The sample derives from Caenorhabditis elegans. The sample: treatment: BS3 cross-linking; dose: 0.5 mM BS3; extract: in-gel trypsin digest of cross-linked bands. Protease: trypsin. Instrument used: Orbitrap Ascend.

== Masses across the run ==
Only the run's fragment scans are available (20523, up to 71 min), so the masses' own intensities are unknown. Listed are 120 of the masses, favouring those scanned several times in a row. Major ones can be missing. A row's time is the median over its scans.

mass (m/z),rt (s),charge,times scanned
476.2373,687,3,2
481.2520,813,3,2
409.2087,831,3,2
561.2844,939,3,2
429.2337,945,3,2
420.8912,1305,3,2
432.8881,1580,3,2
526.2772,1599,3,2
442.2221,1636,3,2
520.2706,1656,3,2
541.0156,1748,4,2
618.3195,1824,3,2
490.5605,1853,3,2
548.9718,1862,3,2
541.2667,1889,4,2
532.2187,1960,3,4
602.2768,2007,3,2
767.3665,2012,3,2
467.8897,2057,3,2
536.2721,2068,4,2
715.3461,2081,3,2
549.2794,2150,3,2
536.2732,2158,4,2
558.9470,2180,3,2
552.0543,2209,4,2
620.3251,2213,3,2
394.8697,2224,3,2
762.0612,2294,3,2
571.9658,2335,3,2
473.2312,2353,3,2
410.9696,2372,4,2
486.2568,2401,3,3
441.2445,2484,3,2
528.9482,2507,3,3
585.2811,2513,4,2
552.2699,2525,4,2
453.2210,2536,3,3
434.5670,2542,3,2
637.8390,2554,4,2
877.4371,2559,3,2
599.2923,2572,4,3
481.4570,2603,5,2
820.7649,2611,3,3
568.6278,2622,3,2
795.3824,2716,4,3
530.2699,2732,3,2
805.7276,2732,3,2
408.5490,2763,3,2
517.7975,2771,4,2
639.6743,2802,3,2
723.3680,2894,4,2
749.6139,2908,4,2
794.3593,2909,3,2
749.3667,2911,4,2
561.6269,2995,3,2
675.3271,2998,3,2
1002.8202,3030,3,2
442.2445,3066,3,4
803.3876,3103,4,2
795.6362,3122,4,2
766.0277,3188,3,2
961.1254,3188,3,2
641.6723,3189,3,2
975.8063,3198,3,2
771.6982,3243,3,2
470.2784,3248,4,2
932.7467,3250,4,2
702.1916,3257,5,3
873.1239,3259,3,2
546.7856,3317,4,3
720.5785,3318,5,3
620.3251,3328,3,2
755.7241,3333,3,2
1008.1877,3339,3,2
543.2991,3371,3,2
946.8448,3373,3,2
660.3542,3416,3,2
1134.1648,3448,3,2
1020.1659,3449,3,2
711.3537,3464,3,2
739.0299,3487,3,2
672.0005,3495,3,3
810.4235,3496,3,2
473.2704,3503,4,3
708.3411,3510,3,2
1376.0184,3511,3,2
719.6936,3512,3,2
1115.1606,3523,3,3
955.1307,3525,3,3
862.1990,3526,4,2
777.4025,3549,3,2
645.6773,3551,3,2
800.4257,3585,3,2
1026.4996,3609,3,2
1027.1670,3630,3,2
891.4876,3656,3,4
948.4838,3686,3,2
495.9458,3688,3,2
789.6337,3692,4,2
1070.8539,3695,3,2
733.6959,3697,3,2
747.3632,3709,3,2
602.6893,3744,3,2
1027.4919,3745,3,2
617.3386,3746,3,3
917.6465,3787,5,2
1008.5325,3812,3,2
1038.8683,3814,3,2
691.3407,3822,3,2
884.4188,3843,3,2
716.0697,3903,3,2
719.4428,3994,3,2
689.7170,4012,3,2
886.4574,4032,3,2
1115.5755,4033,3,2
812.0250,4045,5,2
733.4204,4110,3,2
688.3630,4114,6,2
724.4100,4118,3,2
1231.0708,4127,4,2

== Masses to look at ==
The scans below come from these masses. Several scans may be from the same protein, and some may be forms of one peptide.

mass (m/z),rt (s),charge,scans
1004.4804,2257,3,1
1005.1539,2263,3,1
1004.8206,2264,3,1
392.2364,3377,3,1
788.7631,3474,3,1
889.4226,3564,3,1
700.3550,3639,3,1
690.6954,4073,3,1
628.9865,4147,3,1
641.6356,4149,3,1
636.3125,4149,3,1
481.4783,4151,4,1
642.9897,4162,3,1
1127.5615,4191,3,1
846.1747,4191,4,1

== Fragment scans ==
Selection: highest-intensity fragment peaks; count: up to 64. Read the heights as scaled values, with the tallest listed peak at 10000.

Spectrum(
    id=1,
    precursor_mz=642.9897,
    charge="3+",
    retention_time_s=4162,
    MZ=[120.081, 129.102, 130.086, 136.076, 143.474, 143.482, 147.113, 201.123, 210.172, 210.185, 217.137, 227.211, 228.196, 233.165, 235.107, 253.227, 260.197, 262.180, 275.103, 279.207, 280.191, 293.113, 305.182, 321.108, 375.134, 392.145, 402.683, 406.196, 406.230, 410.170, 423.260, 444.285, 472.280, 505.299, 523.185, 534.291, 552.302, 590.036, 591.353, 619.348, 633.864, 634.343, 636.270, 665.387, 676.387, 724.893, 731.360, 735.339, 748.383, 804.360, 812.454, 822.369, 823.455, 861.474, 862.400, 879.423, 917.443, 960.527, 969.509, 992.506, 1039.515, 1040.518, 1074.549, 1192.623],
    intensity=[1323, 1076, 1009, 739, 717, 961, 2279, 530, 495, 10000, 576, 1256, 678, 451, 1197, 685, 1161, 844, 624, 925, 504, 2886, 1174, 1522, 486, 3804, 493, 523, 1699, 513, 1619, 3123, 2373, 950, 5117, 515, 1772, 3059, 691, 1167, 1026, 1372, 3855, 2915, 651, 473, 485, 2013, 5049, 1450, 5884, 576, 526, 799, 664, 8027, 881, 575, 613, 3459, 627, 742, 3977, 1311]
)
Ranked matches:
* [+42.0106]-DYAMIVSLLMNEVTSAK (85%)
From: Chromosome condensation protein dpy-27 (dpy-27, P48996)
Fragment annotation: 147.113 y_1 | 305.182 y_3 | 406.230 y_4 | 505.299 y_5 | 634.343 y_6 | 748.383 y_7 | 879.423 y_8 | 992.506 y_9 | 1192.623 y_11 | 321.108 b_2 | 392.145 b_3 | 523.185 b_4 | 636.270 b_5 | 735.339 b_6 | 822.369 b_7 | 129.102 y_1-H2O | 130.086 y_1-NH3 | 201.123 y_2-NH3 | 731.360 y_7-NH3 | 862.400 y_8-NH3 | 804.360 b_7-H2O | 917.443 b_8-H2O | 293.113 a_2 | 235.107 internal YA | 375.134 internal MNE | 136.076 immonium Y

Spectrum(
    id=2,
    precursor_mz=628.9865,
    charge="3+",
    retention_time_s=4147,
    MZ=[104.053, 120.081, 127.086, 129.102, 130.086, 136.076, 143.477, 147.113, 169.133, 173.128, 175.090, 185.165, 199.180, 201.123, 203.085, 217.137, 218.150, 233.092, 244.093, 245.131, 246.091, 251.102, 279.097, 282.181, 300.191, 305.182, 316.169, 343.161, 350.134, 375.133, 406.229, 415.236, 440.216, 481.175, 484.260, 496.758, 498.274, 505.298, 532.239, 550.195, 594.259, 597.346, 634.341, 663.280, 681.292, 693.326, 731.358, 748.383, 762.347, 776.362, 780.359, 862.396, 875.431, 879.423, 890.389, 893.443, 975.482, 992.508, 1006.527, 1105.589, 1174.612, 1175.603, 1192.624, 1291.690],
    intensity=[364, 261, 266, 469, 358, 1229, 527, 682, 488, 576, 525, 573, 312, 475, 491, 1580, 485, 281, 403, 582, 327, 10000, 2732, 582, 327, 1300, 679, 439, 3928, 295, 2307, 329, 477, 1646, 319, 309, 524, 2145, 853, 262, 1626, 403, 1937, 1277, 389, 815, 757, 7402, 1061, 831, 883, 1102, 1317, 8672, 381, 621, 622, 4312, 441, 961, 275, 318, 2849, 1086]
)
Against scan 1, this peptide measures about 42.01 Da lighter. Recurring here: that scan's y_3, y_4, y_5, y_6, y_7, y_8, y_9 and y_11. Shifted by that mass: scan 1's b_2 to 279.097, b_3 to 350.134, b_4 to 481.175, b_5 to 594.259, b_6 to 693.326.
Ranked matches:
* DYAMIVSLLMNEVTSAK (99%)
From: Chromosome condensation protein dpy-27 (dpy-27, P48996)
Fragment annotation: 147.113 y_1 | 218.150 y_2 | 305.182 y_3 | 406.229 y_4 | 505.298 y_5 | 634.341 y_6 | 748.383 y_7 | 879.423 y_8 | 440.216 y_8^2 | 992.508 y_9 | 496.758 y_9^2 | 1105.589 y_10 | 1192.624 y_11 | 1291.690 y_12 | 279.097 b_2 | 350.134 b_3 | 481.175 b_4 | 594.259 b_5 | 693.326 b_6 | 780.359 b_7 | 893.443 b_8 | 1006.527 b_9 | 129.102 y_1-H2O | 130.086 y_1-NH3 | 201.123 y_2-NH3 | 731.358 y_7-NH3 | 862.396 y_8-NH3 | 975.482 y_9-NH3 | 1174.612 y_11-H2O | 1175.603 y_11-NH3 | 762.347 b_7-H2O | 875.431 b_8-H2O | 251.102 a_2 | 175.090 internal AM-CO | 203.085 internal AM | 217.137 internal MI-CO | 244.093 internal NE | 245.131 internal MI | 246.091 internal MN | 282.181 internal IVS-H2O | 300.191 internal IVS | 316.169 internal AMI | 343.161 internal NEV | 375.133 internal MNE | 415.236 internal AMIV | 104.053 immonium M | 136.076 immonium Y

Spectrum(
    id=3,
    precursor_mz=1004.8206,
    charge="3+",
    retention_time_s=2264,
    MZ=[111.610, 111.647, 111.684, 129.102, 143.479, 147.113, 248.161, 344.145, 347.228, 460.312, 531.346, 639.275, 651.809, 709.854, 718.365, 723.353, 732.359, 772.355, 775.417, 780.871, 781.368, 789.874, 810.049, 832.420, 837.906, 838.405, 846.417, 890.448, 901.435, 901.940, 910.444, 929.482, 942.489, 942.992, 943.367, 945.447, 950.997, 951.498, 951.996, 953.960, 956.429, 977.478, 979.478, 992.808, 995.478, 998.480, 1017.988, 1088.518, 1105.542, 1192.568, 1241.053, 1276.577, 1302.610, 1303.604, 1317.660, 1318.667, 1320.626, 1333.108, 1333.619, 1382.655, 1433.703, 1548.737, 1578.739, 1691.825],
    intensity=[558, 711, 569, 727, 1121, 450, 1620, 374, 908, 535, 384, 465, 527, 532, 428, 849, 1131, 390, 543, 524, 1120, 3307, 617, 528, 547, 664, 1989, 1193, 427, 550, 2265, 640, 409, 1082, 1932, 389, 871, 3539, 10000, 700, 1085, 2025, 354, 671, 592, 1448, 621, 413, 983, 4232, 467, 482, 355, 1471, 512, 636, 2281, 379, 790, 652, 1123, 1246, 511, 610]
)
Ranked matches: no peptide assigned

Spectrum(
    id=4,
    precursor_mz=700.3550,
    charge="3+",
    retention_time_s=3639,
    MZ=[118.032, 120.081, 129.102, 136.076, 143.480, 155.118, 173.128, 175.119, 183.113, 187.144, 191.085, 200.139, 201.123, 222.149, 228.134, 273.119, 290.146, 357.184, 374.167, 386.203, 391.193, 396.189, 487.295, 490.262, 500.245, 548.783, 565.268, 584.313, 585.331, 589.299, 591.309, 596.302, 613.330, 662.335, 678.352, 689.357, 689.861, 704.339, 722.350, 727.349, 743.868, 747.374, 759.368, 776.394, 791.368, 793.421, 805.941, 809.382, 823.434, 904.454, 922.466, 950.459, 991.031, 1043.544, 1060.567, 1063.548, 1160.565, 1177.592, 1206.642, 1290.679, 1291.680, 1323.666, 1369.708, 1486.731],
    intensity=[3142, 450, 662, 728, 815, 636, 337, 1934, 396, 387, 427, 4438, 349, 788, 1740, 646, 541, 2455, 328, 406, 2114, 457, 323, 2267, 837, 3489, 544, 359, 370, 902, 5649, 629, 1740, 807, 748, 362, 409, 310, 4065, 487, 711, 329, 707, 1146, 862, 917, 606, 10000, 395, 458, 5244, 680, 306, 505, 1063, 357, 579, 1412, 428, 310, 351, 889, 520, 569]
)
Ranked matches: unidentified

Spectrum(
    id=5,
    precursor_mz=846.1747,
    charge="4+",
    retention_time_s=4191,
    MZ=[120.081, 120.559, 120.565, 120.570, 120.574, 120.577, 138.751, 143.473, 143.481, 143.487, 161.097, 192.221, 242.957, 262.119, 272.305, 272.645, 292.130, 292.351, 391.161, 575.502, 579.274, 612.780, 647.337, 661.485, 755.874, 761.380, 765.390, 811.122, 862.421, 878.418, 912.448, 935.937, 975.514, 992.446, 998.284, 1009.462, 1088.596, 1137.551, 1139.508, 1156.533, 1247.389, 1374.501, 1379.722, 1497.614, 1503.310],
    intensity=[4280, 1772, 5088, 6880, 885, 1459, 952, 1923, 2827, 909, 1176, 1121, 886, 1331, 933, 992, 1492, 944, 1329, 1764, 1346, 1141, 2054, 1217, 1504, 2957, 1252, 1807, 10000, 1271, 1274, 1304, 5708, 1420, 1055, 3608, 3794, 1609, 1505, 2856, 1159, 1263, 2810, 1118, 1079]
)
Ranked matches:
* FNEFSEALAFLGTTTQMLYQLITNGGDASLK selected as M+1 (90%)
From: Chromosome condensation protein dpy-27 (dpy-27, P48996)
Fragment annotation: 647.337 y_7 | 761.380 y_8 | 862.421 y_9 | 975.514 y_10 | 1088.596 y_11 | 1379.722 y_13 | 262.119 b_2 | 391.161 b_3 | 1009.462 b_9 | 1156.533 b_10 | 992.446 b_9-NH3 | 1139.508 b_10-NH3 | 292.130 internal YQ | 120.081 immonium F

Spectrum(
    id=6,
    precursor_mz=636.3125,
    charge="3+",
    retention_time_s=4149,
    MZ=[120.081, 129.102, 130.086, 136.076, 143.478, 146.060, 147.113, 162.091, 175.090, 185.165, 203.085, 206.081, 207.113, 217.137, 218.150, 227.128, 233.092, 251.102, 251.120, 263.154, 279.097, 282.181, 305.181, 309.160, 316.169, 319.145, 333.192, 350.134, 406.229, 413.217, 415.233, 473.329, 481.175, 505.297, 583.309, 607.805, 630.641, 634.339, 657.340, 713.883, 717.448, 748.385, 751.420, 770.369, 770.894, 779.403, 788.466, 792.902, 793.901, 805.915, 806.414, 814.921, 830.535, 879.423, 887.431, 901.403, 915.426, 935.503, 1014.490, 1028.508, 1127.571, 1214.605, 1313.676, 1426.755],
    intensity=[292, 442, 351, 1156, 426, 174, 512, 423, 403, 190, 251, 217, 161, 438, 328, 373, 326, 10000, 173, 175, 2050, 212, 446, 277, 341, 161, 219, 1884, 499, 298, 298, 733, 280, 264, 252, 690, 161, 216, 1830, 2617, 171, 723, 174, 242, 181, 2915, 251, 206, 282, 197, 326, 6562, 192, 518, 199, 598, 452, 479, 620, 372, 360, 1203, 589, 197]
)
Ranked matches: unassigned

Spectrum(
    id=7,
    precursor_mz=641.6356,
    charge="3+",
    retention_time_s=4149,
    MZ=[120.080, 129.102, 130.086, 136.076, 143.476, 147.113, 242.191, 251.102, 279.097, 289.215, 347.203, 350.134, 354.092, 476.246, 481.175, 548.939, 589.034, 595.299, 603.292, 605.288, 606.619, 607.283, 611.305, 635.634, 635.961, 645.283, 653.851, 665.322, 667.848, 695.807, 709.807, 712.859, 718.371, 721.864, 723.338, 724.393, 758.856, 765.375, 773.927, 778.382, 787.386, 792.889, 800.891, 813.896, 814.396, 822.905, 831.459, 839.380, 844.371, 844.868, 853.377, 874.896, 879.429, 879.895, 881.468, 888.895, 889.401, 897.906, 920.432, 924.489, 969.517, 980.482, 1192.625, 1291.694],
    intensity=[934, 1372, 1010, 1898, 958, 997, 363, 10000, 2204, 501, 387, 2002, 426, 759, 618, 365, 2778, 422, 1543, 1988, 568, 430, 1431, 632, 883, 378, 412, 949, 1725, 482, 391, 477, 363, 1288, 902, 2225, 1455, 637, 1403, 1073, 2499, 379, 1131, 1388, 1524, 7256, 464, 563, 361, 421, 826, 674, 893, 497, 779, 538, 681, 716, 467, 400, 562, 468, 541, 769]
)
Ranked matches: unassigned

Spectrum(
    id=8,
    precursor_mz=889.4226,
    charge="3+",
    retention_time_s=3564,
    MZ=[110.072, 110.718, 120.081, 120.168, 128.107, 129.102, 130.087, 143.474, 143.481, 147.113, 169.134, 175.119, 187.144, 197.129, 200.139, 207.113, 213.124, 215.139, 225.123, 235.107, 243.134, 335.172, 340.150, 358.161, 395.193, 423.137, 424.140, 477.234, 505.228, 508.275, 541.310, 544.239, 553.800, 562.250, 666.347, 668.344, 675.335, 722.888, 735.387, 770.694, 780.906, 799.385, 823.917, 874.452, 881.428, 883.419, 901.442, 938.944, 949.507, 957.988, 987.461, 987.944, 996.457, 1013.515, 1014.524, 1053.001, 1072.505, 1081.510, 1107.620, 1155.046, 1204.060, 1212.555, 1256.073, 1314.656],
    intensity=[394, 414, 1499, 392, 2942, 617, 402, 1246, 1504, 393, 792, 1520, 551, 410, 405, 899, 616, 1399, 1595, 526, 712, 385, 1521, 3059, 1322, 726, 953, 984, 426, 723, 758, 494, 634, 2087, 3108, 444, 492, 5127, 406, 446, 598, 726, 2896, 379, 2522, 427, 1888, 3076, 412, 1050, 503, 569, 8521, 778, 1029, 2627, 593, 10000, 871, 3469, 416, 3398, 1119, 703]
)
Ranked matches:
* [+42.0106]-LSDFGLDDDSDLPEFNRFPPATR (90%)
From: Chromosome condensation protein dpy-27 (dpy-27, P48996)
Fragment annotation: 175.119 y_1 | 541.310 y_5 | 666.347 y_11^2 | 722.888 y_12^2 | 823.917 y_14^2 | 881.428 y_15^2 | 938.944 y_16^2 | 996.457 y_17^2 | 1053.001 y_18^2 | 1081.510 y_19^2 | 1155.046 y_20^2 | 1212.555 y_21^2 | 1256.073 y_22^2 | 243.134 b_2 | 358.161 b_3 | 505.228 b_4 | 562.250 b_5 | 675.335 b_6 | 1314.656 y_11-NH3 | 987.461 y_17-H2O^2 | 987.944 y_17-NH3^2 | 1072.505 y_19-H2O^2 | 225.123 b_2-H2O | 340.150 b_3-H2O | 544.239 b_5-H2O | 128.107 a_1 | 215.139 a_2 | 477.234 a_4 | 883.419 parent-H2O^3 | 120.081 immonium F

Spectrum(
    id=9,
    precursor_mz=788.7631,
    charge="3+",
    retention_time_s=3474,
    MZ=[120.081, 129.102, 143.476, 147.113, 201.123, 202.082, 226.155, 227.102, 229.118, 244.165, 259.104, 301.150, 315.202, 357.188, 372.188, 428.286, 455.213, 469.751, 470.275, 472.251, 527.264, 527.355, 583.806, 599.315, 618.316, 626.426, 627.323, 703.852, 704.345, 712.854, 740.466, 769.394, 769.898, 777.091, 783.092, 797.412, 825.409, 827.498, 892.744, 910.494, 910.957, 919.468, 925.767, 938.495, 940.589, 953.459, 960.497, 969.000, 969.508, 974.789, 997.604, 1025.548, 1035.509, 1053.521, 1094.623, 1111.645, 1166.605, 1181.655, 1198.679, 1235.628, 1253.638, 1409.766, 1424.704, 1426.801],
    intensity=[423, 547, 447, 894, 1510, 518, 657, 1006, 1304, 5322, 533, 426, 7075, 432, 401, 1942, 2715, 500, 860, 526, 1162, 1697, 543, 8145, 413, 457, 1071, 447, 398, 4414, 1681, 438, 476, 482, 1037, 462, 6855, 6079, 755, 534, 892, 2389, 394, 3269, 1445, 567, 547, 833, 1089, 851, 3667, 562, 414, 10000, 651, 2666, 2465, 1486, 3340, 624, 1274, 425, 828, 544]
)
Ranked matches:
* RAEIEPEIDLSNGLSNVVIAPK (99%)
From: Chromosome condensation protein dpy-27 (dpy-27, P48996)
Fragment annotation: 147.113 y_1 | 244.165 y_2 | 315.202 y_3 | 428.286 y_4 | 527.355 y_5 | 626.426 y_6 | 740.466 y_7 | 827.498 y_8 | 940.589 y_9 | 997.604 y_10 | 1111.645 y_11 | 1198.679 y_12 | 1426.801 y_14 | 357.188 b_3 | 470.275 b_4 | 599.315 b_5 | 825.409 b_7 | 938.495 b_8 | 469.751 b_8^2 | 1053.521 b_9 | 527.264 b_9^2 | 1166.605 b_10 | 583.806 b_10^2 | 1253.638 b_11 | 627.323 b_11^2 | 1424.704 b_13 | 712.854 b_13^2 | 769.394 b_14^2 | 919.468 b_17^2 | 969.000 b_18^2 | 1025.548 b_19^2 | 129.102 y_1-H2O | 226.155 y_2-H2O | 1094.623 y_11-NH3 | 1181.655 y_12-NH3 | 1409.766 y_14-NH3 | 1035.509 b_9-H2O | 1235.628 b_11-H2O | 618.316 b_11-H2O^2 | 703.852 b_13-H2O^2 | 704.345 b_13-NH3^2 | 910.957 b_17-NH3^2 | 960.497 b_18-NH3^2 | 797.412 a_7 | 910.494 a_8 | 783.092 parent-NH3^3 | 201.123 internal LS | 202.082 internal SN | 227.102 internal EP | 229.118 internal ID | 259.104 internal SNG | 301.150 internal SNV | 372.188 internal LSNG | 455.213 internal PEID | 769.898 b_14^2 isotope | 969.508 b_18^2 isotope

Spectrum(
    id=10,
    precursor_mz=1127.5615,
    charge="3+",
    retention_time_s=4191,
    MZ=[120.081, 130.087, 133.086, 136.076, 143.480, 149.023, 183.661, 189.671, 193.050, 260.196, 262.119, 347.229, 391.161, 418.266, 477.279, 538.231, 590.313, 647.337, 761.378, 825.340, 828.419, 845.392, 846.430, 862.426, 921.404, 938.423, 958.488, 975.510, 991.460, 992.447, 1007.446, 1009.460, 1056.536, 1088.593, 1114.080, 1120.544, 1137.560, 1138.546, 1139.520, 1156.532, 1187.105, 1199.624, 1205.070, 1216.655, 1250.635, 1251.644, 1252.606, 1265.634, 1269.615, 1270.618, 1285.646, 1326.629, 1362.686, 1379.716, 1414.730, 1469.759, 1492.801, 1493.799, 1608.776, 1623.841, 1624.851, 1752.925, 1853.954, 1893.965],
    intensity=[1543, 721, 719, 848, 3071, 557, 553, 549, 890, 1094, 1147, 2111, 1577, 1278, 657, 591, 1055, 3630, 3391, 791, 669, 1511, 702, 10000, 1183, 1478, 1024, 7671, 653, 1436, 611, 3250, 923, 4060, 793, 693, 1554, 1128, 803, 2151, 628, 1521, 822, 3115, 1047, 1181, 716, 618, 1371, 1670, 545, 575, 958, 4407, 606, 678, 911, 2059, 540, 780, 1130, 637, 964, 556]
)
Ranked matches:
* FNEFSEALAFLGTTTQMLYQLITNGGDASLK (99%)
From: Chromosome condensation protein dpy-27 (dpy-27, P48996)
Fragment annotation: 260.196 y_2 | 347.229 y_3 | 418.266 y_4 | 590.313 y_6 | 647.337 y_7 | 761.378 y_8 | 862.426 y_9 | 975.510 y_10 | 1088.593 y_11 | 1216.655 y_12 | 1379.716 y_13 | 1492.801 y_14 | 1623.841 y_15 | 1056.536 y_20^2 | 262.119 b_2 | 391.161 b_3 | 538.231 b_4 | 825.340 b_7 | 938.423 b_8 | 1009.460 b_9 | 1156.532 b_10 | 1269.615 b_11 | 1326.629 b_12 | 130.087 y_1-NH3 | 845.392 y_9-NH3 | 958.488 y_10-NH3 | 1199.624 y_12-NH3 | 1362.686 y_13-NH3 | 921.404 b_8-NH3 | 991.460 b_9-H2O | 120.081 immonium F | 136.076 immonium Y | 1270.618 b_11 isotope | 1624.851 y_15 isotope

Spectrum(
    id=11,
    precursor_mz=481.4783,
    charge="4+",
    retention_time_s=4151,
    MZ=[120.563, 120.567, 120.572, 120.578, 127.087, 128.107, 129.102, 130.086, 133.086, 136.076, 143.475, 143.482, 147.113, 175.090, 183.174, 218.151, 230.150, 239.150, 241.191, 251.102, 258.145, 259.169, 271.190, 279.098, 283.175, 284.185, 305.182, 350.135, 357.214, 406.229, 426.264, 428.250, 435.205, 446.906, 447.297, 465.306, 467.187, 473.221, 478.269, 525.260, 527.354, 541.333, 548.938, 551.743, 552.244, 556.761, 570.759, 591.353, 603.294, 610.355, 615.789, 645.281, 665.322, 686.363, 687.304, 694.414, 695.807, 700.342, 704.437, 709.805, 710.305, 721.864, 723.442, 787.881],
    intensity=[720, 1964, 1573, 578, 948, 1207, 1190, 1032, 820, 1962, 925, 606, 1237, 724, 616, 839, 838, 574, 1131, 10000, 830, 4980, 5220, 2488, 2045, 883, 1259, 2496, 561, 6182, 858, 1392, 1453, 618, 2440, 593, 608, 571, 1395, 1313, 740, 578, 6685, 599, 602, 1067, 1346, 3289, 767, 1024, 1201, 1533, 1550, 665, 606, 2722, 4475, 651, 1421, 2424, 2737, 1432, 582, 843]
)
Against scan 2, the neutral mass is about 37.95 Da heavier. The peaks in common include that scan's b_2, b_3, y_1, y_2, y_3 and y_4.
Ranked matches:
* DYAMIVSLLMNEVTSAK plus a calcium ion in place of two protons (+37.947 Da), site not determined (90%)
From: Chromosome condensation protein dpy-27 (dpy-27, P48996)
Fragment annotation: 147.113 y_1 | 218.151 y_2 | 305.182 y_3 | 406.229 y_4 | 615.789 y_11^2 | 665.322 y_12^2 | 721.864 y_13^2 | 279.098 b_2 | 350.135 b_3 | 129.102 y_1-H2O | 130.086 y_1-NH3 | 251.102 a_2 | 136.076 immonium Y

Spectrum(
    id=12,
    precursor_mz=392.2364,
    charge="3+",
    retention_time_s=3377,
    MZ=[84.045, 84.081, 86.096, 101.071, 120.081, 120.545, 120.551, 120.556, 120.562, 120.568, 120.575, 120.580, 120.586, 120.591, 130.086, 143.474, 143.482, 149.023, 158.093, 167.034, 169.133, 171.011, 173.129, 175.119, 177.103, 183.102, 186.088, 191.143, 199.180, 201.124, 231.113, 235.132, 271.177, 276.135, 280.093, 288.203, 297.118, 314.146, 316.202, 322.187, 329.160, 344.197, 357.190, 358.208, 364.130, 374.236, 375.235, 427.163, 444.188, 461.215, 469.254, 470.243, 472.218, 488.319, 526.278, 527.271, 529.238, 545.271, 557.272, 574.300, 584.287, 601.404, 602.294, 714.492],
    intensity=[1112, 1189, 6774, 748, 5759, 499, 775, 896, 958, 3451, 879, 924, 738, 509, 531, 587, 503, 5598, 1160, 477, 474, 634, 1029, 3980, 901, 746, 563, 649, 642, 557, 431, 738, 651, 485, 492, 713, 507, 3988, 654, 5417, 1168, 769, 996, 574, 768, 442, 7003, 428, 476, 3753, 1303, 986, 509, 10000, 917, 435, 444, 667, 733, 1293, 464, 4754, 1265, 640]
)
Ranked matches:
* NAQFIIISLR (99%)
From: Chromosome condensation protein dpy-27 (dpy-27, P48996) (or a close relative)
Fragment annotation: 175.119 y_1 | 288.203 y_2 | 375.235 y_3 | 488.319 y_4 | 601.404 y_5 | 714.492 y_6 | 186.088 b_2 | 314.146 b_3 | 461.215 b_4 | 574.300 b_5 | 271.177 y_2-NH3 | 358.208 y_3-NH3 | 297.118 b_3-NH3 | 444.188 b_4-NH3 | 557.272 b_5-NH3 | 158.093 a_2 | 173.129 internal IS-CO | 201.124 internal IS | 276.135 internal QF | 84.045 immonium Q-NH3 | 86.096 immonium L/I | 101.071 immonium Q | 120.081 immonium F

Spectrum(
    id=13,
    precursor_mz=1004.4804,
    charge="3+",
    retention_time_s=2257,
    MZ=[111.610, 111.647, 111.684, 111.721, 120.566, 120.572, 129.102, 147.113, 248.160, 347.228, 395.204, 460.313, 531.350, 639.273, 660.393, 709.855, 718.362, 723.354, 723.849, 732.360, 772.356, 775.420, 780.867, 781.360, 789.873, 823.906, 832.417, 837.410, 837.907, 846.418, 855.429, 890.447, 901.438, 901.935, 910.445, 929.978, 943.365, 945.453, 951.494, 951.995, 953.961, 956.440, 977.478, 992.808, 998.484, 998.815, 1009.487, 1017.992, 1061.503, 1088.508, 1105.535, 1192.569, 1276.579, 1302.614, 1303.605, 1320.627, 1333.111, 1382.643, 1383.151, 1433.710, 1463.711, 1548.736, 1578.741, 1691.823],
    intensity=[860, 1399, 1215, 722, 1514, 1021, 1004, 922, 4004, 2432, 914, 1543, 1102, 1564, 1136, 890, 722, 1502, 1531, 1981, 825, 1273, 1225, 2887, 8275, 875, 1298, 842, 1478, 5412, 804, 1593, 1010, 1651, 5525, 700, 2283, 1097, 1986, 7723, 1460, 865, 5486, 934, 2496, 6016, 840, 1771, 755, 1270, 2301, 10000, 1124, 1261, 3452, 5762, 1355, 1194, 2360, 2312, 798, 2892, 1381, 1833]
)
Ranked matches: none found

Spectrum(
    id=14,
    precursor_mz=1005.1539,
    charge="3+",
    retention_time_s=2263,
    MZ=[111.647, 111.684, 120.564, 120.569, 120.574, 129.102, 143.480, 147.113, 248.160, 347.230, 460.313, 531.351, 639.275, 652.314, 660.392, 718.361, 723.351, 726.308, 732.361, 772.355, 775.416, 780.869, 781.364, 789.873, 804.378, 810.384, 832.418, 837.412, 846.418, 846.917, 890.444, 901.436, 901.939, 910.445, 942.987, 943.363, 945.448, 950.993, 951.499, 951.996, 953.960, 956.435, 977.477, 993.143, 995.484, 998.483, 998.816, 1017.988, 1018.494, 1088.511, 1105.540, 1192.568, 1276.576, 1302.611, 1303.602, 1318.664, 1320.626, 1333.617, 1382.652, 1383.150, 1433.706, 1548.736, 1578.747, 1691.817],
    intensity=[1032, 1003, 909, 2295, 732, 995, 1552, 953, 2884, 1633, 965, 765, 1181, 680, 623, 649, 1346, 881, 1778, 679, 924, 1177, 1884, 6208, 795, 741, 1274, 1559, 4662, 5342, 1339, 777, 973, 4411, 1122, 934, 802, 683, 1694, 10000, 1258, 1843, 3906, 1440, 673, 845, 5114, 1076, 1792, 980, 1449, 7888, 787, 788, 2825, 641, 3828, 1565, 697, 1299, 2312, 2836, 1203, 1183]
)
Ranked matches: unknown

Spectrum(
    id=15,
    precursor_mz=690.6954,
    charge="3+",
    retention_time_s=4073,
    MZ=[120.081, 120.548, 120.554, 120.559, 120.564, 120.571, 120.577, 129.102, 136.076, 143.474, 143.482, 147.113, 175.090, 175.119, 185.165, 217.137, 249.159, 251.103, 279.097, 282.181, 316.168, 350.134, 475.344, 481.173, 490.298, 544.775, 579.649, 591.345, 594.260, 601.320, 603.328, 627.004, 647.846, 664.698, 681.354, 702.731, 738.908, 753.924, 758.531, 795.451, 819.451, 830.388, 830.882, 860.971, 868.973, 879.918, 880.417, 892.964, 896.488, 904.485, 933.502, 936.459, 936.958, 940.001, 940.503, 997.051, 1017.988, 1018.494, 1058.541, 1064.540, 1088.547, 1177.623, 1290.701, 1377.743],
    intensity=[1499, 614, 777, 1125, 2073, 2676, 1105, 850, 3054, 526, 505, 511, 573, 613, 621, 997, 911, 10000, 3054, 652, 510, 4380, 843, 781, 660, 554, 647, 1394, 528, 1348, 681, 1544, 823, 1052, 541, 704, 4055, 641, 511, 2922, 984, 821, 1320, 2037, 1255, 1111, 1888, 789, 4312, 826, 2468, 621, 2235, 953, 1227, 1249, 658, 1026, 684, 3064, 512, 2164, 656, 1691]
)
Against scan 2, the neutral mass is about 185.13 Da heavier. The peaks in common include that scan's b_2, b_3, b_4, b_5 and y_1. Moved by the same mass: scan 2's y_3 to 490.298 (y_4 here), y_4 to 591.345 (y_5 here), y_6 to 819.451 (y_7 here), y_7 to 933.502 (y_8 here), y_8 to 1064.540 (y_9 here).
Ranked matches:
* DYAMIVSLLMNEVTSAK[+57.0215]K (70%)
From: Chromosome condensation protein dpy-27 (dpy-27, P48996), if the peptide is right
Fragment annotation: 147.113 y_1 | 490.298 y_4 | 591.345 y_5 | 819.451 y_7 | 933.502 y_8 | 1064.540 y_9 | 1177.623 y_10 | 1290.701 y_11 | 1377.743 y_12 | 738.908 y_13^2 | 795.451 y_14^2 | 860.971 y_15^2 | 896.488 y_16^2 | 279.097 b_2 | 350.134 b_3 | 481.173 b_4 | 594.260 b_5 | 129.102 y_1-H2O | 251.103 a_2 | 316.168 internal AMI | 136.076 immonium Y

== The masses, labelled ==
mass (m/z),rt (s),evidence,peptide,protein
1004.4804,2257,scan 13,not assigned,-
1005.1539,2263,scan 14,not assigned,-
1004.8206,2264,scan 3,not assigned,-
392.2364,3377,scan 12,NAQFIIISLR,dpy-27 (or a close relative)
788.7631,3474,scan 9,RAEIEPEIDLSNGLSNVVIAPK,dpy-27
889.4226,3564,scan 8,[+42.0106]-LSDFGLDDDSDLPEFNRFPPATR,dpy-27
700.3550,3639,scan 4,not assigned,-
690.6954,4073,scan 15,DYAMIVSLLMNEVTSAK[+57.0215]K (uncertain),"dpy-27, if the peptide is right"
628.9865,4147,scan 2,DYAMIVSLLMNEVTSAK,dpy-27
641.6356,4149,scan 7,not assigned,-
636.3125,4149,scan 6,not assigned,-
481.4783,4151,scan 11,"DYAMIVSLLMNEVTSAK, carrying a calcium ion in place of two protons (+37.947 Da) at an undetermined site",dpy-27
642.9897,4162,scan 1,[+42.0106]-DYAMIVSLLMNEVTSAK,dpy-27
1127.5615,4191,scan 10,FNEFSEALAFLGTTTQMLYQLITNGGDASLK,dpy-27
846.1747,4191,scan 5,FNEFSEALAFLGTTTQMLYQLITNGGDASLK selected as M+1,dpy-27

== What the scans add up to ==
- Scans 1, 2, 5, 8, 9, 10, 11 and 12: 5 peptides of Chromosome condensation protein dpy-27 (dpy-27, P48996). These scans cover residues 1146-1162, 1183-1213, 1299-1308, 1361-1382 and 1393-1415 of its 1469 residues. 1 of the peptides could also come from a close relative. Scan 15 may belong here too.